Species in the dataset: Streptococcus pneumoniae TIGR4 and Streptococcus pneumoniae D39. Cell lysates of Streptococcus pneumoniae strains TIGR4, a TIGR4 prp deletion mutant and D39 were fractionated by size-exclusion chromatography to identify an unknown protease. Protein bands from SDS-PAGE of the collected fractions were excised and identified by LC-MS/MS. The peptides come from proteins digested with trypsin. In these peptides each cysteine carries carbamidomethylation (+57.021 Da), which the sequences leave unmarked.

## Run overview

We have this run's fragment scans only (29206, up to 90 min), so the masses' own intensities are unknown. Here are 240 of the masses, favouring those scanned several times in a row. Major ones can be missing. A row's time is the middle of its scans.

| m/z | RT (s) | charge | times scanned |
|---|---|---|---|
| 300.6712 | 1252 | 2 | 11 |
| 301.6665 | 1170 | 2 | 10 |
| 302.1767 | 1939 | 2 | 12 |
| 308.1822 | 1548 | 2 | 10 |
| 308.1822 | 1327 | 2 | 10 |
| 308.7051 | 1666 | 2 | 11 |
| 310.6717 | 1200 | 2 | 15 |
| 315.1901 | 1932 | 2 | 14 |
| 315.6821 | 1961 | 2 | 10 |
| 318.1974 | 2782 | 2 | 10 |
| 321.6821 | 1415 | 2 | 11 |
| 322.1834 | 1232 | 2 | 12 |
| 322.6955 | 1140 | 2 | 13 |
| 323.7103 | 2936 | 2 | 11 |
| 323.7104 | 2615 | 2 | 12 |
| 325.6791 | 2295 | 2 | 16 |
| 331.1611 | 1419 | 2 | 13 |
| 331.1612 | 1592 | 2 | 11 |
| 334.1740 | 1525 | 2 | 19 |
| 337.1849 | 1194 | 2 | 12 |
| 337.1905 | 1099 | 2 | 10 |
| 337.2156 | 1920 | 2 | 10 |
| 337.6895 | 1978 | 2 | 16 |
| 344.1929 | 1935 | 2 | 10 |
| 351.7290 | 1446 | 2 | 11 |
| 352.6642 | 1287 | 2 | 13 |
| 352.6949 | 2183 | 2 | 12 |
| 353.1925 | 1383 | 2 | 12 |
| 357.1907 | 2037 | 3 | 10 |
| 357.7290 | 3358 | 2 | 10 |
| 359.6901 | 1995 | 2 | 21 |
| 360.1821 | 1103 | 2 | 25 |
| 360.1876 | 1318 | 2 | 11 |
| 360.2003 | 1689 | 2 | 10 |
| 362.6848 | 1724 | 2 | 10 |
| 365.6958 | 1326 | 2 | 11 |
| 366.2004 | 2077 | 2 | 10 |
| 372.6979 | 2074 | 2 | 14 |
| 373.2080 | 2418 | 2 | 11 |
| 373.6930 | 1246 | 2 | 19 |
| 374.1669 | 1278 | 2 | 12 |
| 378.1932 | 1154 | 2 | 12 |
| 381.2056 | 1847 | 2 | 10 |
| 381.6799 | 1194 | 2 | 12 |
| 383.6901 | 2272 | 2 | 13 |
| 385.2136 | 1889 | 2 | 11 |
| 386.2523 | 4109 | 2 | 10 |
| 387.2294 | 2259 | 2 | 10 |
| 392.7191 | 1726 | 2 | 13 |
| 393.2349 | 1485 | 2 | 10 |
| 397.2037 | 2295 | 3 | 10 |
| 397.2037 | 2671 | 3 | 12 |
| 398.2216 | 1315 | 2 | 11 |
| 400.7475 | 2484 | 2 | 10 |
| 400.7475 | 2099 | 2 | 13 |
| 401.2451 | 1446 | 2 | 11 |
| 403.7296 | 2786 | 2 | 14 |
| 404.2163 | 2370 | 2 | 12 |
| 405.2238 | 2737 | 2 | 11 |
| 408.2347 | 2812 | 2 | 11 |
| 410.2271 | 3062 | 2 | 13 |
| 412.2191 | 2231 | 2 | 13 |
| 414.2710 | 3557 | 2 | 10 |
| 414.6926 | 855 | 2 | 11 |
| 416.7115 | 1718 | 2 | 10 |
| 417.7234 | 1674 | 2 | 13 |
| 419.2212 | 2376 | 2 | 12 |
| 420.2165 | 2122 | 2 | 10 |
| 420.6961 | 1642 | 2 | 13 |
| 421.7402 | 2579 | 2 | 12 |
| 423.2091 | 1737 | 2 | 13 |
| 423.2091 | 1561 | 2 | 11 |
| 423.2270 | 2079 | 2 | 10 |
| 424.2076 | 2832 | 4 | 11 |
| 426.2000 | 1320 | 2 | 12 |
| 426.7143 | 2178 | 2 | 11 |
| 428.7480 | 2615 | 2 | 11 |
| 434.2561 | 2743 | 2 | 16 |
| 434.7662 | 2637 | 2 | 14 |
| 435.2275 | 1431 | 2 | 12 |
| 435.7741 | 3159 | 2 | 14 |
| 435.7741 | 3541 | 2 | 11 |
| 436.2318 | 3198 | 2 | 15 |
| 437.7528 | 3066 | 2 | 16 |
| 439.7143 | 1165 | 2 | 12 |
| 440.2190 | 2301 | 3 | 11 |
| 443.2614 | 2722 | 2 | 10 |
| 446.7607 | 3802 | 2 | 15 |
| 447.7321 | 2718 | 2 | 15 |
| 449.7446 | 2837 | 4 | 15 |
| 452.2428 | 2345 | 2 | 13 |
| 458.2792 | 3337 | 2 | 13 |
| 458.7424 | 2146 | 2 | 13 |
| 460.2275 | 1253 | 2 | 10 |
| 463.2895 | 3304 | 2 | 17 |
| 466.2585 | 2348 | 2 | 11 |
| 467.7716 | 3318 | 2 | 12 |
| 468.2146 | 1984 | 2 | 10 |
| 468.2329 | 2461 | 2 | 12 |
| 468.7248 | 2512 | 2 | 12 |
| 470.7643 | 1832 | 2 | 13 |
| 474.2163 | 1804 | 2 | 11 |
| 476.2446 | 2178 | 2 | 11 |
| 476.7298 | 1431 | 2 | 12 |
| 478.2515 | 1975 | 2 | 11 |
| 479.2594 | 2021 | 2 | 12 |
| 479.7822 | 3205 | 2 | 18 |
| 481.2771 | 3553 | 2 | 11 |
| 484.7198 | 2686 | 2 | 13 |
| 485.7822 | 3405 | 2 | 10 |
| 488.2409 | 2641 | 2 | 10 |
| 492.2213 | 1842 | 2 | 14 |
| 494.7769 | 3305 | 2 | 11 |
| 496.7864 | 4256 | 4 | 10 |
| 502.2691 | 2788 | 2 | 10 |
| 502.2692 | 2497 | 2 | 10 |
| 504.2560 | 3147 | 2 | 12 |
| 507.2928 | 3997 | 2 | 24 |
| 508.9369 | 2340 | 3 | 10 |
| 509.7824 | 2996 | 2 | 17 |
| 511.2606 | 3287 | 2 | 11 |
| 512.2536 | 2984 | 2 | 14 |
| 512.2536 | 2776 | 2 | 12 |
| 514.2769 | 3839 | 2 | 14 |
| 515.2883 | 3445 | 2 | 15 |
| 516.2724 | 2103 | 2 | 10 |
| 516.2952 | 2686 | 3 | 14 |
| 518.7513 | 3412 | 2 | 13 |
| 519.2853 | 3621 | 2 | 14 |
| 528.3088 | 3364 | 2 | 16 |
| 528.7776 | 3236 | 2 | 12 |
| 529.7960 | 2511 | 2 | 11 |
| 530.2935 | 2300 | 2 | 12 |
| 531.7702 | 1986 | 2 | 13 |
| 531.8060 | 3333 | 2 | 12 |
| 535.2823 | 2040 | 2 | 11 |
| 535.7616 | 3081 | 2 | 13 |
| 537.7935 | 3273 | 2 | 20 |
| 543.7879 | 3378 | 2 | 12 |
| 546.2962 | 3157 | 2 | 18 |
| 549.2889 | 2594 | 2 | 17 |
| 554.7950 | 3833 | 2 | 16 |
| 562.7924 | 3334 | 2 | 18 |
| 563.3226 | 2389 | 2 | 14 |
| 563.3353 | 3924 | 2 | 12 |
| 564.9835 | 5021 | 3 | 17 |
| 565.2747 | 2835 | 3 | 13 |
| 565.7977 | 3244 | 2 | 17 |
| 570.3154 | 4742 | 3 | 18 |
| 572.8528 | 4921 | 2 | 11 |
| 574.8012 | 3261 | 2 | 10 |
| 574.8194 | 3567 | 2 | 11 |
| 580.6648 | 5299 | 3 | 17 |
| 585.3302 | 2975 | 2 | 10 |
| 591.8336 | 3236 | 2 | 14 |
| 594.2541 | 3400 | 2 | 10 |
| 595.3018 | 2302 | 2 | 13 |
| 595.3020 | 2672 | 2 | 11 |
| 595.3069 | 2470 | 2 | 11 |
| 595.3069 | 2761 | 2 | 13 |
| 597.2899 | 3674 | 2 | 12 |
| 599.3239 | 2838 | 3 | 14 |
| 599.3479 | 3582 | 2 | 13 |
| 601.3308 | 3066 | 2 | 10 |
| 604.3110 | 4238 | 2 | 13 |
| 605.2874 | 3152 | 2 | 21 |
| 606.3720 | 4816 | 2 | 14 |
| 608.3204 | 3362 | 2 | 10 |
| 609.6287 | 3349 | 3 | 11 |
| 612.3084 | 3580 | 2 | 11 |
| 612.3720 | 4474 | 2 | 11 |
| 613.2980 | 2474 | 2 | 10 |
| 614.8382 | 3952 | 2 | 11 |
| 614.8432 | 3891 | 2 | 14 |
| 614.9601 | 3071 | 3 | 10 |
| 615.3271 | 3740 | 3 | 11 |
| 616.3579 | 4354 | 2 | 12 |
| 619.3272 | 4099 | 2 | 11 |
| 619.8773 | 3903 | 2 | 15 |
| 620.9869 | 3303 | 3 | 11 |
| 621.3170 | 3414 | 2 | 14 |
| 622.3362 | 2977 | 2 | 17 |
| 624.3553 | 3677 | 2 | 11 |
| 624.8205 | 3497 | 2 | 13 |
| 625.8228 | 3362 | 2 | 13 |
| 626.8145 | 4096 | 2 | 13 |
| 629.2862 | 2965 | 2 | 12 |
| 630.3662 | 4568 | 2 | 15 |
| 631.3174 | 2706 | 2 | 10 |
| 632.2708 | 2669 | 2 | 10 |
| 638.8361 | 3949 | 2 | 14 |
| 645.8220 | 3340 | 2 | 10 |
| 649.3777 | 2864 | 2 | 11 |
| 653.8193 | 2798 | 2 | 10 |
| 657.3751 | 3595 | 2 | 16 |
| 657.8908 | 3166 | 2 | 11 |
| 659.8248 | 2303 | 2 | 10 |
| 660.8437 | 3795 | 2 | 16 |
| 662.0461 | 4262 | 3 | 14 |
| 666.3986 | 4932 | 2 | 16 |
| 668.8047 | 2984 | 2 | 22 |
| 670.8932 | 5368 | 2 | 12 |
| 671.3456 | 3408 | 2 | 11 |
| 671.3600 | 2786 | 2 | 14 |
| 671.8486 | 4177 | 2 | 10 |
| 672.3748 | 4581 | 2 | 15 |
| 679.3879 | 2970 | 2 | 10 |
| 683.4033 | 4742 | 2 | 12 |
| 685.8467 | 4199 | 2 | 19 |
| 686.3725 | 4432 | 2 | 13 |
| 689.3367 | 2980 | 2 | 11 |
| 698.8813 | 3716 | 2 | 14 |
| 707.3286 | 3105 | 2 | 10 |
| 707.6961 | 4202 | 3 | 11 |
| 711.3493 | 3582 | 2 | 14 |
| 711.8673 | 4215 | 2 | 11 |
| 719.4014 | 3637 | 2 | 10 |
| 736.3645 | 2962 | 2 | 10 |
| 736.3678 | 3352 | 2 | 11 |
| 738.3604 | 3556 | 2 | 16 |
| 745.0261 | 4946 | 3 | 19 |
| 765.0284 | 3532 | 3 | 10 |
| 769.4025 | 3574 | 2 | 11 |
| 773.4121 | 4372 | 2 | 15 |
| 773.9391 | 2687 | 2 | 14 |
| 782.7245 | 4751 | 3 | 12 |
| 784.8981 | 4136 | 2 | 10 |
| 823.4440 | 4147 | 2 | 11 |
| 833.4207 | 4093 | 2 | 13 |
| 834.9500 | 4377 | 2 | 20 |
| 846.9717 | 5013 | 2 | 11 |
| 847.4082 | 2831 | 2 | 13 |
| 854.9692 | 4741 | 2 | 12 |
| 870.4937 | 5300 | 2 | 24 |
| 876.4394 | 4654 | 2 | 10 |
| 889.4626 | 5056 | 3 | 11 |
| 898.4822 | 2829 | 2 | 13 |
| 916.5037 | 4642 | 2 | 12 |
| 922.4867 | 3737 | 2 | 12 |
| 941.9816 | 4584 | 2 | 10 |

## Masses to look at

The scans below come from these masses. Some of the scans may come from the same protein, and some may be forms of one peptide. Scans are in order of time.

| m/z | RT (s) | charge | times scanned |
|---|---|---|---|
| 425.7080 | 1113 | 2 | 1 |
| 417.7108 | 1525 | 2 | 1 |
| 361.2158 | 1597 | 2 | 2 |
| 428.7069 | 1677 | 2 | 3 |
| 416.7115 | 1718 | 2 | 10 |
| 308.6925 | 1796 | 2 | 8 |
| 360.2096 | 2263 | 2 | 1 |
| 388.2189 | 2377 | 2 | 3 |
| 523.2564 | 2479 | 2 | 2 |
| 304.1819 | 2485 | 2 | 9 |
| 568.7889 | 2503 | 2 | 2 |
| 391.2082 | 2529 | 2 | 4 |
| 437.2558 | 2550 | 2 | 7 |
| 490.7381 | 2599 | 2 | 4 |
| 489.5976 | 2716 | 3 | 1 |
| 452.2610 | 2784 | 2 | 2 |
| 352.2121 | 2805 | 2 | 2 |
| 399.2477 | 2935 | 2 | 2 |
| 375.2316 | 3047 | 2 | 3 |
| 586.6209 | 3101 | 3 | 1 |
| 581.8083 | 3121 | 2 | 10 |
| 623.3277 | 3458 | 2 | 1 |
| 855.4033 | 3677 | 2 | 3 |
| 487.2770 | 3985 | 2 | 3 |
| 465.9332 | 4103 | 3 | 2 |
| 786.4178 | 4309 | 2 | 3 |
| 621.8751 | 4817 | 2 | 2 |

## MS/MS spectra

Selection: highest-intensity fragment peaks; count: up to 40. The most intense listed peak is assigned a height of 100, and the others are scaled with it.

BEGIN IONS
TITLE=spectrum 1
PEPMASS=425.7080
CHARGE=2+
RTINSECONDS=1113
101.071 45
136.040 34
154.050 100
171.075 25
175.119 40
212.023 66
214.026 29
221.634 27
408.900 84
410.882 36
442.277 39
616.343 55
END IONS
Ions assigned: 175.119 [y1 +R], 442.277 [y4 +PVA], 616.343 [y6 +SS], 171.075 [b2-CH4SO]
ID: SM[+15.9949]SSPVAR (0.90)
From: P-type Ca(2+) transporter (SP_1551, A0A0H2UQU8)

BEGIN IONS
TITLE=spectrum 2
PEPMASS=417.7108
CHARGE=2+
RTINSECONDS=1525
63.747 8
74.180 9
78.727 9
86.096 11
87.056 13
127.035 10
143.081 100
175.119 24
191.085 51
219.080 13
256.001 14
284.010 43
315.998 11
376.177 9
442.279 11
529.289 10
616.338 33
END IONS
Against scan 1, this peptide measures about 15.99 Da lighter. Shared peaks include that scan's y1, y4 and y6.
Ions assigned: 175.119 [y1 +R], 442.279 [y4 +PVA], 616.338 [y6 +SS], 219.080 [b2 +SM], 191.085 [a2]
ID: SMSSPVAR (0.90)
From: P-type Ca(2+) transporter (SP_1551, A0A0H2UQU8)

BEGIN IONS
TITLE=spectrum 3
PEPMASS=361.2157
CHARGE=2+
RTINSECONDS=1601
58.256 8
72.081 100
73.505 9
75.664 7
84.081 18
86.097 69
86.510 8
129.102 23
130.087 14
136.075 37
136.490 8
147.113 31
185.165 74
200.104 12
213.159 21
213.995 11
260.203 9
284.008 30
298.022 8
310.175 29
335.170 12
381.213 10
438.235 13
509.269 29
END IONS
Ions assigned: 147.113 [y1 +K], 310.175 [y2 +Y], 381.213 [y3 +A], 438.235 [y4 +G], 509.269 [y5 +A], 213.159 [b2 +VL], 129.102 [y1-H2O], 130.087 [y1-NH3], 185.165 [a2], 200.104 [internal AGA], 72.081 [Imm-V], 84.081 [Imm-K-NH3], 86.097 [Imm-L/I], 136.075 [Imm-Y]
ID: VLAGAYK (0.99)
From: P-type Ca(2+) transporter (SP_1551, A0A0H2UQU8)

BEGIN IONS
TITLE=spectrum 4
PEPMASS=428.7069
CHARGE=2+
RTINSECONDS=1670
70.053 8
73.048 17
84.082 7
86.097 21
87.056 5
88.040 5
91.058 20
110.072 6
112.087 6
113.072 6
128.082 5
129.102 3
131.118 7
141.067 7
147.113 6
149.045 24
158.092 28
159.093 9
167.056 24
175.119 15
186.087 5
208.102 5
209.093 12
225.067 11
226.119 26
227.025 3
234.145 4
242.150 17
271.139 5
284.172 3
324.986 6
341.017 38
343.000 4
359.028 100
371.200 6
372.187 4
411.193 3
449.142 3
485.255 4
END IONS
Ions assigned: 147.113 [y1 +K], 234.145 [y2 +S], 371.200 [y3 +H], 186.087 [b2 +NA], 129.102 [y1-H2O], 87.056 [a1], 158.092 [a2], 84.082 [Imm-K-NH3], 110.072 [Imm-H], 159.093 [Imm-W]
ID: NAWNHSK (0.95)
From: a variant or close relative of Glutamyl-tRNA(Gln) amidotransferase subunit A (gatA, Q04M41)

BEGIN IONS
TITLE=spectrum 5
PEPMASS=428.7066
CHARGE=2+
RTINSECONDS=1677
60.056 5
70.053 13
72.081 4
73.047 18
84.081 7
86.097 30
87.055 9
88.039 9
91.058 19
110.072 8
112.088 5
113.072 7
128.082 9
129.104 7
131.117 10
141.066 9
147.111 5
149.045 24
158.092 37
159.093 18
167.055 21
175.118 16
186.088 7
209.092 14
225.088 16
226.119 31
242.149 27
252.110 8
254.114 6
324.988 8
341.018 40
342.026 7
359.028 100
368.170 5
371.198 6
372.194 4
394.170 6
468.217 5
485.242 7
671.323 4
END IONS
Same precursor as scan 4 and at about the same time. The peaks in common include scan 4's b2, y1 and y3.
Ions assigned: 147.111 [y1 +K], 371.198 [y3 +HS], 485.242 [y4 +N], 671.323 [y5 +W], 186.088 [b2 +NA], 468.217 [y4-NH3], 87.055 [a1], 158.092 [a2], 84.081 [Imm-K-NH3], 110.072 [Imm-H], 159.093 [Imm-W]
ID: NAWNHSK (0.95)
From: a variant or close relative of Glutamyl-tRNA(Gln) amidotransferase subunit A (gatA, Q04M41)

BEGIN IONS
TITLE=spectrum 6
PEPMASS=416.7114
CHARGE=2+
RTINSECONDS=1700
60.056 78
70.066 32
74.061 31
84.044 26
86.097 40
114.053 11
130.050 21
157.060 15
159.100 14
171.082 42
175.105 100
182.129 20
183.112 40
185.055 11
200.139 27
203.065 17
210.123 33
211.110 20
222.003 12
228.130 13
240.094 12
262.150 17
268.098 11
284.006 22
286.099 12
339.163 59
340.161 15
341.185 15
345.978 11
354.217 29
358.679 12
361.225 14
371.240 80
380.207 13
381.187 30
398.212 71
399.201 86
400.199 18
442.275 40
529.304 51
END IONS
Ions assigned: 371.240 [y3 +PVR], 442.275 [y4 +A], 529.304 [y5 +S], 203.065 [b2 +DS], 354.217 [y3-NH3], 185.055 [b2-H2O], 286.099 [b3-H2O], 70.066 [Imm-P], 74.061 [Imm-T]
ID: DSTSAPVR (0.99)
From: Glutamyl-tRNA(Gln) amidotransferase subunit A (gatA, Q04M41)

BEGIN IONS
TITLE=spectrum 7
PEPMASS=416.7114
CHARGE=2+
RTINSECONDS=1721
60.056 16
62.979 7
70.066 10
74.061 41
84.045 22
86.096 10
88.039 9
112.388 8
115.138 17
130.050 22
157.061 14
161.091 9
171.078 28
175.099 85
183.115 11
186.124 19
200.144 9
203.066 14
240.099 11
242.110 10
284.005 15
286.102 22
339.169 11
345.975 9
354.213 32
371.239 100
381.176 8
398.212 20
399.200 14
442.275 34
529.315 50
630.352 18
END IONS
The same precursor as scan 6 and at about the same time. Shared peaks include scan 6's b2, y3 and y4.
Ions assigned: 371.239 [y3 +PVR], 442.275 [y4 +A], 630.352 [y6 +TS], 203.066 [b2 +DS], 354.213 [y3-NH3], 286.102 [b3-H2O], 88.039 [a1], 70.066 [Imm-P], 74.061 [Imm-T]
ID: DSTSAPVR (0.99)
From: Glutamyl-tRNA(Gln) amidotransferase subunit A (gatA, Q04M41)

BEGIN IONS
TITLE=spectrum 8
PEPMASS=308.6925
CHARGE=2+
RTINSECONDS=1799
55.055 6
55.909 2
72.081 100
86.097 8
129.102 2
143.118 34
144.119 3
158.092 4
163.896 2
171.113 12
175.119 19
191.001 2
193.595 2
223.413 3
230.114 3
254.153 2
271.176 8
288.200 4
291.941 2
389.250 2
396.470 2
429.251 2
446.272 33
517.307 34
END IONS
Ions assigned: no ion series assigned
ID: no peptide assigned

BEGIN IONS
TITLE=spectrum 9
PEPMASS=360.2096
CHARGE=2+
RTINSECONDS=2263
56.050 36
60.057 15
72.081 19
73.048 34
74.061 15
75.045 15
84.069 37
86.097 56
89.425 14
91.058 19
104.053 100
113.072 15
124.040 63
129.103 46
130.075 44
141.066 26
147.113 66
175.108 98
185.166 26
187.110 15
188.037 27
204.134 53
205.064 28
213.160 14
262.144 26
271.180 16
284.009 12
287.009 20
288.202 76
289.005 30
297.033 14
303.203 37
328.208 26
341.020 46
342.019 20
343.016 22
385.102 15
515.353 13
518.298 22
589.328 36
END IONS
Ions assigned: 147.113 [y1 +K], 204.134 [y2 +G], 303.203 [y3 +V], 515.353 [y5 +IV], 205.064 [b2 +GM[+15.9949]], 129.103 [y1-H2O], 187.110 [y2-NH3], 141.066 [b2-CH4SO], 328.208 [parent-CH4SO++], 72.081 [Imm-V], 86.097 [Imm-L/I], 104.053 [Imm-M]
ID: GM[+15.9949]IVVGK (0.95)
From: Glutamyl-tRNA(Gln) amidotransferase subunit A (gatA, Q04M41)

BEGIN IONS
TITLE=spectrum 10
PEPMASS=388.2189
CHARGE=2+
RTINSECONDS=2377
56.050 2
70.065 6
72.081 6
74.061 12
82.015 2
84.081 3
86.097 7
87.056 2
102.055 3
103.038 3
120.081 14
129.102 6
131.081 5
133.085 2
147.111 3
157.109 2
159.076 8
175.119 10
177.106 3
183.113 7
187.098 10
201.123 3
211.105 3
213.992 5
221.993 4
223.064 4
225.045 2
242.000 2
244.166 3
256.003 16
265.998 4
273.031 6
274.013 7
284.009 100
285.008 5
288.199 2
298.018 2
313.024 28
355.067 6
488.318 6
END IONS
Ions assigned: 175.119 [y1 +R], 288.199 [y2 +L], 488.318 [y4 +VT], 159.076 [b2 +TG], 157.109 [y1-H2O], 74.061 [a1], 131.081 [a2], 72.081 [Imm-V], 86.097 [Imm-L/I], 102.055 [Imm-E]
ID: TGEVTLR (0.60); or something else (0.40)
From: Putative competence-damage inducible protein (cinA, Q04IM5), if the peptide is right

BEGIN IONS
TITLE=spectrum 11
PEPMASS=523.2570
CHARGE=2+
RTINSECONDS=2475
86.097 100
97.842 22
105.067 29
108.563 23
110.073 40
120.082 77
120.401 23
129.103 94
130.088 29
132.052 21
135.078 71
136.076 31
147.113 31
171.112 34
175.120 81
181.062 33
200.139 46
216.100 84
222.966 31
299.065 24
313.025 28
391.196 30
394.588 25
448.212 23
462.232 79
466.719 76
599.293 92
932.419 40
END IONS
Ions assigned: 175.120 [y1 +R], 391.196 [y3 +TD], 462.232 [y4 +A], 599.293 [y5 +H], 932.419 [y8 +GFE], 466.719 [y8++], 171.112 [b2 +IG], 86.097 [Imm-L/I], 110.073 [Imm-H], 120.082 [Imm-F]
ID: IGFEHATDR (0.99)
From: S1 RNA binding domain (SPD_0802, A0A0H2ZMZ1)

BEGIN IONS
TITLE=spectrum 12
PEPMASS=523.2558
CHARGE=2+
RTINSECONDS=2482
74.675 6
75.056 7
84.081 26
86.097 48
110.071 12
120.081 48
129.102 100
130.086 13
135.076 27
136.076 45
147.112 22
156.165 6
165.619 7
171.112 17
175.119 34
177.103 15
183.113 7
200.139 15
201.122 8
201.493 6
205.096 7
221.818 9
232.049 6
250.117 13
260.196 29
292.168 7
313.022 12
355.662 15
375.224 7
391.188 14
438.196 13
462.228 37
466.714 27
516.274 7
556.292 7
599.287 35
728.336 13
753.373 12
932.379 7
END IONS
The same precursor as scan 11 and at about the same time. Shared peaks include that scan's b2, y1, y3, y4, y5 and y8++.
Ions assigned: 175.119 [y1 +R], 391.188 [y3 +TD], 462.228 [y4 +A], 599.287 [y5 +H], 728.336 [y6 +E], 438.196 [y7++ +F], 466.714 [y8++ +G], 171.112 [b2 +IG], 355.662 [y6-H2O++], 177.103 [internal GF-CO], 205.096 [internal GF], 86.097 [Imm-L/I], 110.071 [Imm-H], 120.081 [Imm-F]
ID: IGFEHATDR (0.99)
From: S1 RNA binding domain (SPD_0802, A0A0H2ZMZ1)

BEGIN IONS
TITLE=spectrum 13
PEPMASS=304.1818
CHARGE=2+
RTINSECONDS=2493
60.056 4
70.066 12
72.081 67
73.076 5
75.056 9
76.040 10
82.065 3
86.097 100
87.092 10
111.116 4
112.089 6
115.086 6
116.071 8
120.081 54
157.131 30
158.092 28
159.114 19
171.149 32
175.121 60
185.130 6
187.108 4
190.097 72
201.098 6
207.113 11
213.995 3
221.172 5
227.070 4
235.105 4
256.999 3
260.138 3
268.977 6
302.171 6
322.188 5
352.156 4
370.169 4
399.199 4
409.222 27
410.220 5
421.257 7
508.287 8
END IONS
Ions assigned: no ion series assigned
ID: not identified

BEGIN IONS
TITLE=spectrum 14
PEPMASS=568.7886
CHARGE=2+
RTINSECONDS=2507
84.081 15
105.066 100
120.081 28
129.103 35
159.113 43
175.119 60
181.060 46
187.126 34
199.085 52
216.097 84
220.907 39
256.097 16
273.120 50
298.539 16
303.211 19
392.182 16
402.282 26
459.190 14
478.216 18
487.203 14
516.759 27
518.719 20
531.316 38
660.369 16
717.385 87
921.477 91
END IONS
Ions assigned: 175.119 [y1 +R], 303.211 [y2 +K], 402.282 [y3 +V], 531.316 [y4 +E], 660.369 [y5 +E], 717.385 [y6 +G], 921.477 [y8 +GF], 216.097 [b2 +SQ], 273.120 [b3 +G], 516.759 [y9-NH3++], 256.097 [b3-NH3], 459.190 [b5-H2O], 84.081 [Imm-K-NH3], 120.081 [Imm-F]
ID: SQGFGEEVKR (0.99)
From: Glutamyl-tRNA(Gln) amidotransferase subunit A (gatA, Q04M41)

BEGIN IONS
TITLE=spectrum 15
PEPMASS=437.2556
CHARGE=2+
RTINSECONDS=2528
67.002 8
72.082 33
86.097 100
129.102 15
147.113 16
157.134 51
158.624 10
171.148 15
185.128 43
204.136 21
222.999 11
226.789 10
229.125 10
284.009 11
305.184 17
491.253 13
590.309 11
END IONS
Ions assigned: 147.113 [y1 +K], 204.136 [y2 +G], 305.184 [y3 +T], 491.253 [y5 +DA], 590.309 [y6 +V], 185.128 [b2 +LA], 129.102 [y1-H2O], 157.134 [a2], 72.082 [Imm-V], 86.097 [Imm-L/I]
ID: LAVVDATGK (0.99)
From: S1 RNA binding domain (SPD_0802, A0A0H2ZMZ1)

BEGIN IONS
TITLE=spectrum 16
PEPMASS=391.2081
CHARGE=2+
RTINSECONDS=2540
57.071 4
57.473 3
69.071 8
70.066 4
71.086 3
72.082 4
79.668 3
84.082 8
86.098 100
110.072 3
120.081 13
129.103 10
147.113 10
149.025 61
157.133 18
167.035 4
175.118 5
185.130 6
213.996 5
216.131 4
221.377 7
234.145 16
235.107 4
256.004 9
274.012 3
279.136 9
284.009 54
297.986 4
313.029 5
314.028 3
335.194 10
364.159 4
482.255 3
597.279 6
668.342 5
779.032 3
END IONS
Ions assigned: 147.113 [y1 +K], 234.145 [y2 +S], 335.194 [y3 +T], 482.255 [y4 +F], 597.279 [y5 +D], 185.130 [b2 +IA], 129.103 [y1-H2O], 216.131 [y2-H2O], 157.133 [a2], 84.082 [Imm-K-NH3], 86.098 [Imm-L/I], 120.081 [Imm-F]
ID: IADFTSK (0.99)
From: Glutamyl-tRNA(Gln) amidotransferase subunit A (gatA, Q04M41)

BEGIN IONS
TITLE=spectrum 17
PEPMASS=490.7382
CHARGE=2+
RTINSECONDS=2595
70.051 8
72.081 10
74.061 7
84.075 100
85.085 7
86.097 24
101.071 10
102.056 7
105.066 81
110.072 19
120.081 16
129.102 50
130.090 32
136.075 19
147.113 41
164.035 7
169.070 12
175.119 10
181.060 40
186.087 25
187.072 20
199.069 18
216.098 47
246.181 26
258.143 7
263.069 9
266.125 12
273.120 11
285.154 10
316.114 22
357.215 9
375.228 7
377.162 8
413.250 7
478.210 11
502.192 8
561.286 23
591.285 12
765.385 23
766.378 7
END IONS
Relative to scan 14, the neutral mass is about 156.10 Da lighter. Recurring here: scan 14's b2 and b3. Shifted by that mass: scan 14's y2 to 147.113 (y1 here), y3 to 246.181 (y2 here), y6 to 561.286 (y5 here), y8 to 765.385 (y7 here).
Ions assigned: 147.113 [y1 +K], 246.181 [y2 +V], 375.228 [y3 +E], 561.286 [y5 +GE], 765.385 [y7 +GF], 216.098 [b2 +SQ], 273.120 [b3 +G], 129.102 [y1-H2O], 357.215 [y3-H2O], 199.069 [b2-NH3], 316.114 [internal GEE], 72.081 [Imm-V], 101.071 [Imm-Q], 102.056 [Imm-E], 120.081 [Imm-F]
ID: SQGFGEEVK (0.99)
From: Glutamyl-tRNA(Gln) amidotransferase subunit A (gatA, Q04M41)

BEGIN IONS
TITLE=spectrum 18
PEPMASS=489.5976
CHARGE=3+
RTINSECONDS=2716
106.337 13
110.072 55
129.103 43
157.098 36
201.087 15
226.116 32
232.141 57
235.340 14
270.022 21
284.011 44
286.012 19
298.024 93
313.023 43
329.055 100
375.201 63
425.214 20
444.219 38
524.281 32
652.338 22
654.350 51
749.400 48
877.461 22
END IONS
Ions assigned: 232.141 [y2 +GR], 444.219 [y4 +PD], 654.350 [y6 +PL], 425.214 [internal STVH], 110.072 [Imm-H]
ID: KLM[+15.9949]STVHPLPDGR (0.90)
From: P-type Ca(2+) transporter (SP_1551, A0A0H2UQU8)

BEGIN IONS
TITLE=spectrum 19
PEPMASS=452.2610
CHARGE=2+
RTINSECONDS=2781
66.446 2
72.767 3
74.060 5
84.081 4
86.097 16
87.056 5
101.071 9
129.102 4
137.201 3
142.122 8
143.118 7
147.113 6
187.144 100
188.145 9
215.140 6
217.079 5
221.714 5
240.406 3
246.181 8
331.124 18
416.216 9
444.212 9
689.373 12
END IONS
Ions assigned: 147.113 [y1 +K], 246.181 [y2 +V], 689.373 [y6], 215.140 [b2 +TI], 129.102 [y1-H2O], 74.060 [a1], 187.144 [a2], 331.124 [internal SEN], 444.212 [internal ISEN], 84.081 [Imm-K-NH3], 86.097 [Imm-L/I], 87.056 [Imm-N], 188.145 [a2 M+1]
ID: TISENIVK (0.85); or something else (0.15)
From: S1 RNA binding domain (SPD_0802, A0A0H2ZMZ1)

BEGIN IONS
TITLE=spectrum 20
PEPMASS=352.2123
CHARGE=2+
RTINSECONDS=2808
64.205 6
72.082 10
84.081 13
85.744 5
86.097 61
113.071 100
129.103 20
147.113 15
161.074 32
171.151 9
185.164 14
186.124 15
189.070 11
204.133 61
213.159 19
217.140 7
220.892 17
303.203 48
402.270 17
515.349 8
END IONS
Compared with scan 9, this peptide measures about 15.99 Da lighter. Recurring here: that scan's y1, y2, y3 and y5. Shifted by that mass: scan 9's b2 to 189.070.
Ions assigned: 147.113 [y1 +K], 204.133 [y2 +G], 303.203 [y3 +V], 402.270 [y4 +V], 515.349 [y5 +I], 189.070 [b2 +GM], 129.103 [y1-H2O], 186.124 [y2-H2O], 161.074 [a2], 185.164 [internal IV-CO], 213.159 [internal IV], 72.082 [Imm-V], 84.081 [Imm-K-NH3], 86.097 [Imm-L/I]
ID: GMIVVGK (0.99)
From: Glutamyl-tRNA(Gln) amidotransferase subunit A (gatA, Q04M41)

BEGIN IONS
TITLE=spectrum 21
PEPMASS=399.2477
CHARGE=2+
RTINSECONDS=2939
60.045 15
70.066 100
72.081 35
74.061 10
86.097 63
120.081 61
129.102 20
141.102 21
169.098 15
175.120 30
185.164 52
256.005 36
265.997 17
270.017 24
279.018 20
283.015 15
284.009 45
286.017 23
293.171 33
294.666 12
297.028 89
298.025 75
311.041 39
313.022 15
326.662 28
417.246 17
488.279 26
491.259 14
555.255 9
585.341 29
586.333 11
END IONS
Ions assigned: 175.120 [y1 +R], 417.246 [y3 +IE], 488.279 [y4 +A], 585.341 [y5 +P], 293.171 [y5++], 185.164 [a2], 70.066 [Imm-P], 72.081 [Imm-V], 86.097 [Imm-L/I]
ID: VLPAIER (0.95)
From: S1 RNA binding domain (SPD_0802, A0A0H2ZMZ1)

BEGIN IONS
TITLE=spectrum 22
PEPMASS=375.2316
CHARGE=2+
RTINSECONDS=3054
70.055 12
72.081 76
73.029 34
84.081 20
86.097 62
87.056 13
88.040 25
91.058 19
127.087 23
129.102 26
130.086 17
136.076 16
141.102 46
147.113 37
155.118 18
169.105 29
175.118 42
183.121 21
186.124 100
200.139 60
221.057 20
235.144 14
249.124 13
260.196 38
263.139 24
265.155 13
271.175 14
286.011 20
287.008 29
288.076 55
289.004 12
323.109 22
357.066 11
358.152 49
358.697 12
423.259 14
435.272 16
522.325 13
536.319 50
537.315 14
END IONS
Ions assigned: no ion series assigned
ID: none found

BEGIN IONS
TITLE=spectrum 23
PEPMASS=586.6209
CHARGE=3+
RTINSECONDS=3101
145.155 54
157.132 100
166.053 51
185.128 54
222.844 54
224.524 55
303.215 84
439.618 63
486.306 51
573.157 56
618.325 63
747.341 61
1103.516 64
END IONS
Ions assigned: 303.215 [y2 +KR], 618.325 [y5 +EGE], 1103.516 [y9], 185.128 [b2 +LA], 157.132 [a2]
ID: LAEFGHNELEEGEKR (0.90)
From: P-type Ca(2+) transporter (SP_1551, A0A0H2UQU8)

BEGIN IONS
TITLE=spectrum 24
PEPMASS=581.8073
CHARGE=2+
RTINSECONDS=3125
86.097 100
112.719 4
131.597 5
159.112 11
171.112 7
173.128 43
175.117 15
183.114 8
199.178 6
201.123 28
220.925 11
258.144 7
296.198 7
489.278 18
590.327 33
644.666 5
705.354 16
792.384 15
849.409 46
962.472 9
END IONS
Ions assigned: 175.117 [y1 +R], 489.278 [y5], 590.327 [y6 +T], 705.354 [y7 +D], 792.384 [y8 +S], 849.409 [y9 +G], 201.123 [b2 +LS], 183.114 [b2-H2O], 296.198 [b3-H2O], 173.128 [a2], 171.112 [internal LG], 258.144 [internal SLG], 86.097 [Imm-L/I]
ID: LSLGSDTGGSIR (0.99)
From: Glutamyl-tRNA(Gln) amidotransferase subunit A (gatA, Q04M41)

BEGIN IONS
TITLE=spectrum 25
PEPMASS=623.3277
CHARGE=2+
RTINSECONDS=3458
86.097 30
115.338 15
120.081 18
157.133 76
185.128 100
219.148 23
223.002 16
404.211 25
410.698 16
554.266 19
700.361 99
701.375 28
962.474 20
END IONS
Ions assigned: 404.211 [y3 +QEK], 700.361 [y6 +PQA], 962.474 [y8 +FD], 185.128 [b2 +AL], 157.133 [a2], 86.097 [Imm-L/I], 120.081 [Imm-F]
ID: ALVFDPQAQEK (0.90)
From: Putative competence-damage inducible protein (cinA, Q04IM5)

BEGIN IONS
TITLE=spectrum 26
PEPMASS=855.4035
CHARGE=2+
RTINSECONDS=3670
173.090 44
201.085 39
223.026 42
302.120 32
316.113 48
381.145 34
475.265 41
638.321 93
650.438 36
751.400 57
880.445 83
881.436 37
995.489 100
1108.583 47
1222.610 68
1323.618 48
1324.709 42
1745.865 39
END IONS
Ions assigned: 475.265 [y4], 638.321 [y5 +Y], 751.400 [y6 +I], 880.445 [y7 +E], 995.489 [y8 +D], 1108.583 [y9 +L], 1222.610 [y10 +N], 201.085 [b2 +AE], 316.113 [b3 +D], 173.090 [a2]
ID: AEDATNLDEIYVNSR (0.99)
From: Glutamyl-tRNA(Gln) amidotransferase subunit A (gatA, Q04M41)

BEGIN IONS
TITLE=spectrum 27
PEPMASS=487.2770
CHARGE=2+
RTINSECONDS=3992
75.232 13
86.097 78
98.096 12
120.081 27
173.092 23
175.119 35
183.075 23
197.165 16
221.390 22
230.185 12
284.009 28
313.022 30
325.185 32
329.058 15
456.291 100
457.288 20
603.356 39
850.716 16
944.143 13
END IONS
Ions assigned: 175.119 [y1 +R], 456.291 [y4 +PLA], 603.356 [y5 +F], 183.075 [b2-H2O], 173.092 [a2], 86.097 [Imm-L/I], 120.081 [Imm-F]
ID: EAGLFPLAR (0.90)
From: S1 RNA binding domain (SPD_0802, A0A0H2ZMZ1)

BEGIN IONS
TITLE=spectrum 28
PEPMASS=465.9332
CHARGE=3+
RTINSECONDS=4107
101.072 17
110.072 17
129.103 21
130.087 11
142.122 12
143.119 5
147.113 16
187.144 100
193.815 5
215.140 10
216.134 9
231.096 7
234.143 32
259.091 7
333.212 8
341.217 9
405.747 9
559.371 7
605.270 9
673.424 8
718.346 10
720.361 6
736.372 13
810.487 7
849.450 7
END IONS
Ions assigned: 147.113 [y1 +K], 234.143 [y2 +S], 333.212 [y3 +V], 559.371 [y5 +LL], 673.424 [y6 +N], 810.487 [y7 +H], 405.747 [y7++], 215.140 [b2 +TI], 129.103 [y1-H2O], 130.087 [y1-NH3], 216.134 [y2-H2O], 187.144 [a2], 231.096 [internal EE-CO], 259.091 [internal EE], 341.217 [internal NLL], 110.072 [Imm-H]
ID: TIEELHNLLVSK (0.99)
From: Glutamyl-tRNA(Gln) amidotransferase subunit A (gatA, Q04M41)

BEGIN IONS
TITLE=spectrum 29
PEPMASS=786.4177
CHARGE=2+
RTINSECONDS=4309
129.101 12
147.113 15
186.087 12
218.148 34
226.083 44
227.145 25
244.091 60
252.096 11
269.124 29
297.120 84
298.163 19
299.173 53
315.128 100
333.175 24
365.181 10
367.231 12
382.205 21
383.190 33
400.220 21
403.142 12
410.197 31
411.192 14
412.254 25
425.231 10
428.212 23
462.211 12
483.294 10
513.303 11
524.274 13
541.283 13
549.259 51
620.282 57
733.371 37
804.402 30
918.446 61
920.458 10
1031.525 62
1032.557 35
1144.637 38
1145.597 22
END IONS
Ions assigned: 147.113 [y1 +K], 218.148 [y2 +A], 333.175 [y3 +D], 462.211 [y4 +E], 549.259 [y5 +S], 620.282 [y6 +A], 733.371 [y7 +I], 804.402 [y8 +A], 918.446 [y9 +N], 1031.525 [y10 +L], 1144.637 [y11 +L], 244.091 [b2 +EN], 315.128 [b3 +A], 428.212 [b4 +L], 129.101 [y1-H2O], 226.083 [b2-H2O], 297.120 [b3-H2O], 410.197 [b4-H2O], 411.192 [b4-NH3], 524.274 [b5-NH3], 186.087 [internal NA], 403.142 [internal ASED], 412.254 [internal NALL]
ID: ENALLLNAIASEDAK (0.99)
From: Glutamyl-tRNA(Gln) amidotransferase subunit A (gatA, Q04M41)

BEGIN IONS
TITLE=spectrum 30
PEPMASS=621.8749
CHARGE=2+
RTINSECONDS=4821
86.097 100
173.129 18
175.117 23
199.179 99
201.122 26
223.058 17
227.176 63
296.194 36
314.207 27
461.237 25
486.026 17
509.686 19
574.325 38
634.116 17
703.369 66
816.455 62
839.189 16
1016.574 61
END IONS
Ions assigned: 175.117 [y1 +R], 574.325 [y5], 703.369 [y6 +E], 816.455 [y7 +L], 1016.574 [y9 +SL], 227.176 [b2 +LL], 314.207 [b3 +S], 296.194 [b3-H2O], 199.179 [a2], 173.129 [internal LS-CO], 201.122 [internal LS], 86.097 [Imm-L/I]
ID: LLSLLEIASQR (0.99)
From: Putative competence-damage inducible protein (cinA, Q04IM5)

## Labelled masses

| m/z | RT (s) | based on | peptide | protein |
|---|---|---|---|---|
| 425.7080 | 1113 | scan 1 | SM[+15.9949]SSPVAR | P-type Ca(2+) transporter (A0A0H2UQU8) |
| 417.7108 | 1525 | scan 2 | SMSSPVAR | P-type Ca(2+) transporter (A0A0H2UQU8) |
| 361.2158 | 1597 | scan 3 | VLAGAYK | P-type Ca(2+) transporter (A0A0H2UQU8) |
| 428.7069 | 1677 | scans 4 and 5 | NAWNHSK | a variant or close relative of gatA |
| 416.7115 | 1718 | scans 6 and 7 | DSTSAPVR | gatA |
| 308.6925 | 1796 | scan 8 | no label | - |
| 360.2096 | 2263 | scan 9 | GM[+15.9949]IVVGK | gatA |
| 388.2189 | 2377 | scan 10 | TGEVTLR (uncertain) | cinA, if the peptide is right |
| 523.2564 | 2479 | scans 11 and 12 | IGFEHATDR | S1 RNA binding domain (A0A0H2ZMZ1) |
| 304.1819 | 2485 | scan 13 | no label | - |
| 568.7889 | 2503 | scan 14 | SQGFGEEVKR | gatA |
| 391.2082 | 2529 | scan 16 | IADFTSK | gatA |
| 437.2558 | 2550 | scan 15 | LAVVDATGK | S1 RNA binding domain (A0A0H2ZMZ1) |
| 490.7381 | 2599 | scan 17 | SQGFGEEVK | gatA |
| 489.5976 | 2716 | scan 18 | KLM[+15.9949]STVHPLPDGR | P-type Ca(2+) transporter (A0A0H2UQU8) |
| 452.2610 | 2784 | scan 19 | TISENIVK | S1 RNA binding domain (A0A0H2ZMZ1) |
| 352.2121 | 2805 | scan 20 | GMIVVGK | gatA |
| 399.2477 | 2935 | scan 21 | VLPAIER | S1 RNA binding domain (A0A0H2ZMZ1) |
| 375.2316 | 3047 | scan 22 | no label | - |
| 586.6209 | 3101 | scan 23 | LAEFGHNELEEGEKR | P-type Ca(2+) transporter (A0A0H2UQU8) |
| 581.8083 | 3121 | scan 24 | LSLGSDTGGSIR | gatA |
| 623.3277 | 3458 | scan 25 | ALVFDPQAQEK | cinA |
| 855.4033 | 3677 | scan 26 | AEDATNLDEIYVNSR | gatA |
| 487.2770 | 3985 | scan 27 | EAGLFPLAR | S1 RNA binding domain (A0A0H2ZMZ1) |
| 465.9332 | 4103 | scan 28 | TIEELHNLLVSK | gatA |
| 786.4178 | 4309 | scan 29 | ENALLLNAIASEDAK | gatA |
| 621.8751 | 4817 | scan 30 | LLSLLEIASQR | cinA |

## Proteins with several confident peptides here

- Scans 1, 2, 3, 18 and 23: 4 peptides of P-type Ca(2+) transporter (SP_1551, A0A0H2UQU8). These scans cover residues 54-68, 135-142, 446-458 and 508-514 of its 914 residues.
- Scans 4, 5, 6, 7, 9, 14, 16, 17, 20, 24, 26, 28 and 29: 10 peptides of Glutamyl-tRNA(Gln) amidotransferase subunit A (gatA, Q04M41) or of its close relatives.
- Scans 11, 12, 15, 19, 21 and 27: 5 peptides of S1 RNA binding domain (SPD_0802, A0A0H2ZMZ1). These scans cover residues 118-126, 232-240, 268-274, 323-331 and 498-505 of its 709 residues.
- Scans 25 and 30: 2 peptides of Putative competence-damage inducible protein (cinA, Q04IM5). These scans cover residues 49-59 and 88-98 of its 418 residues. Scan 10 may belong here too.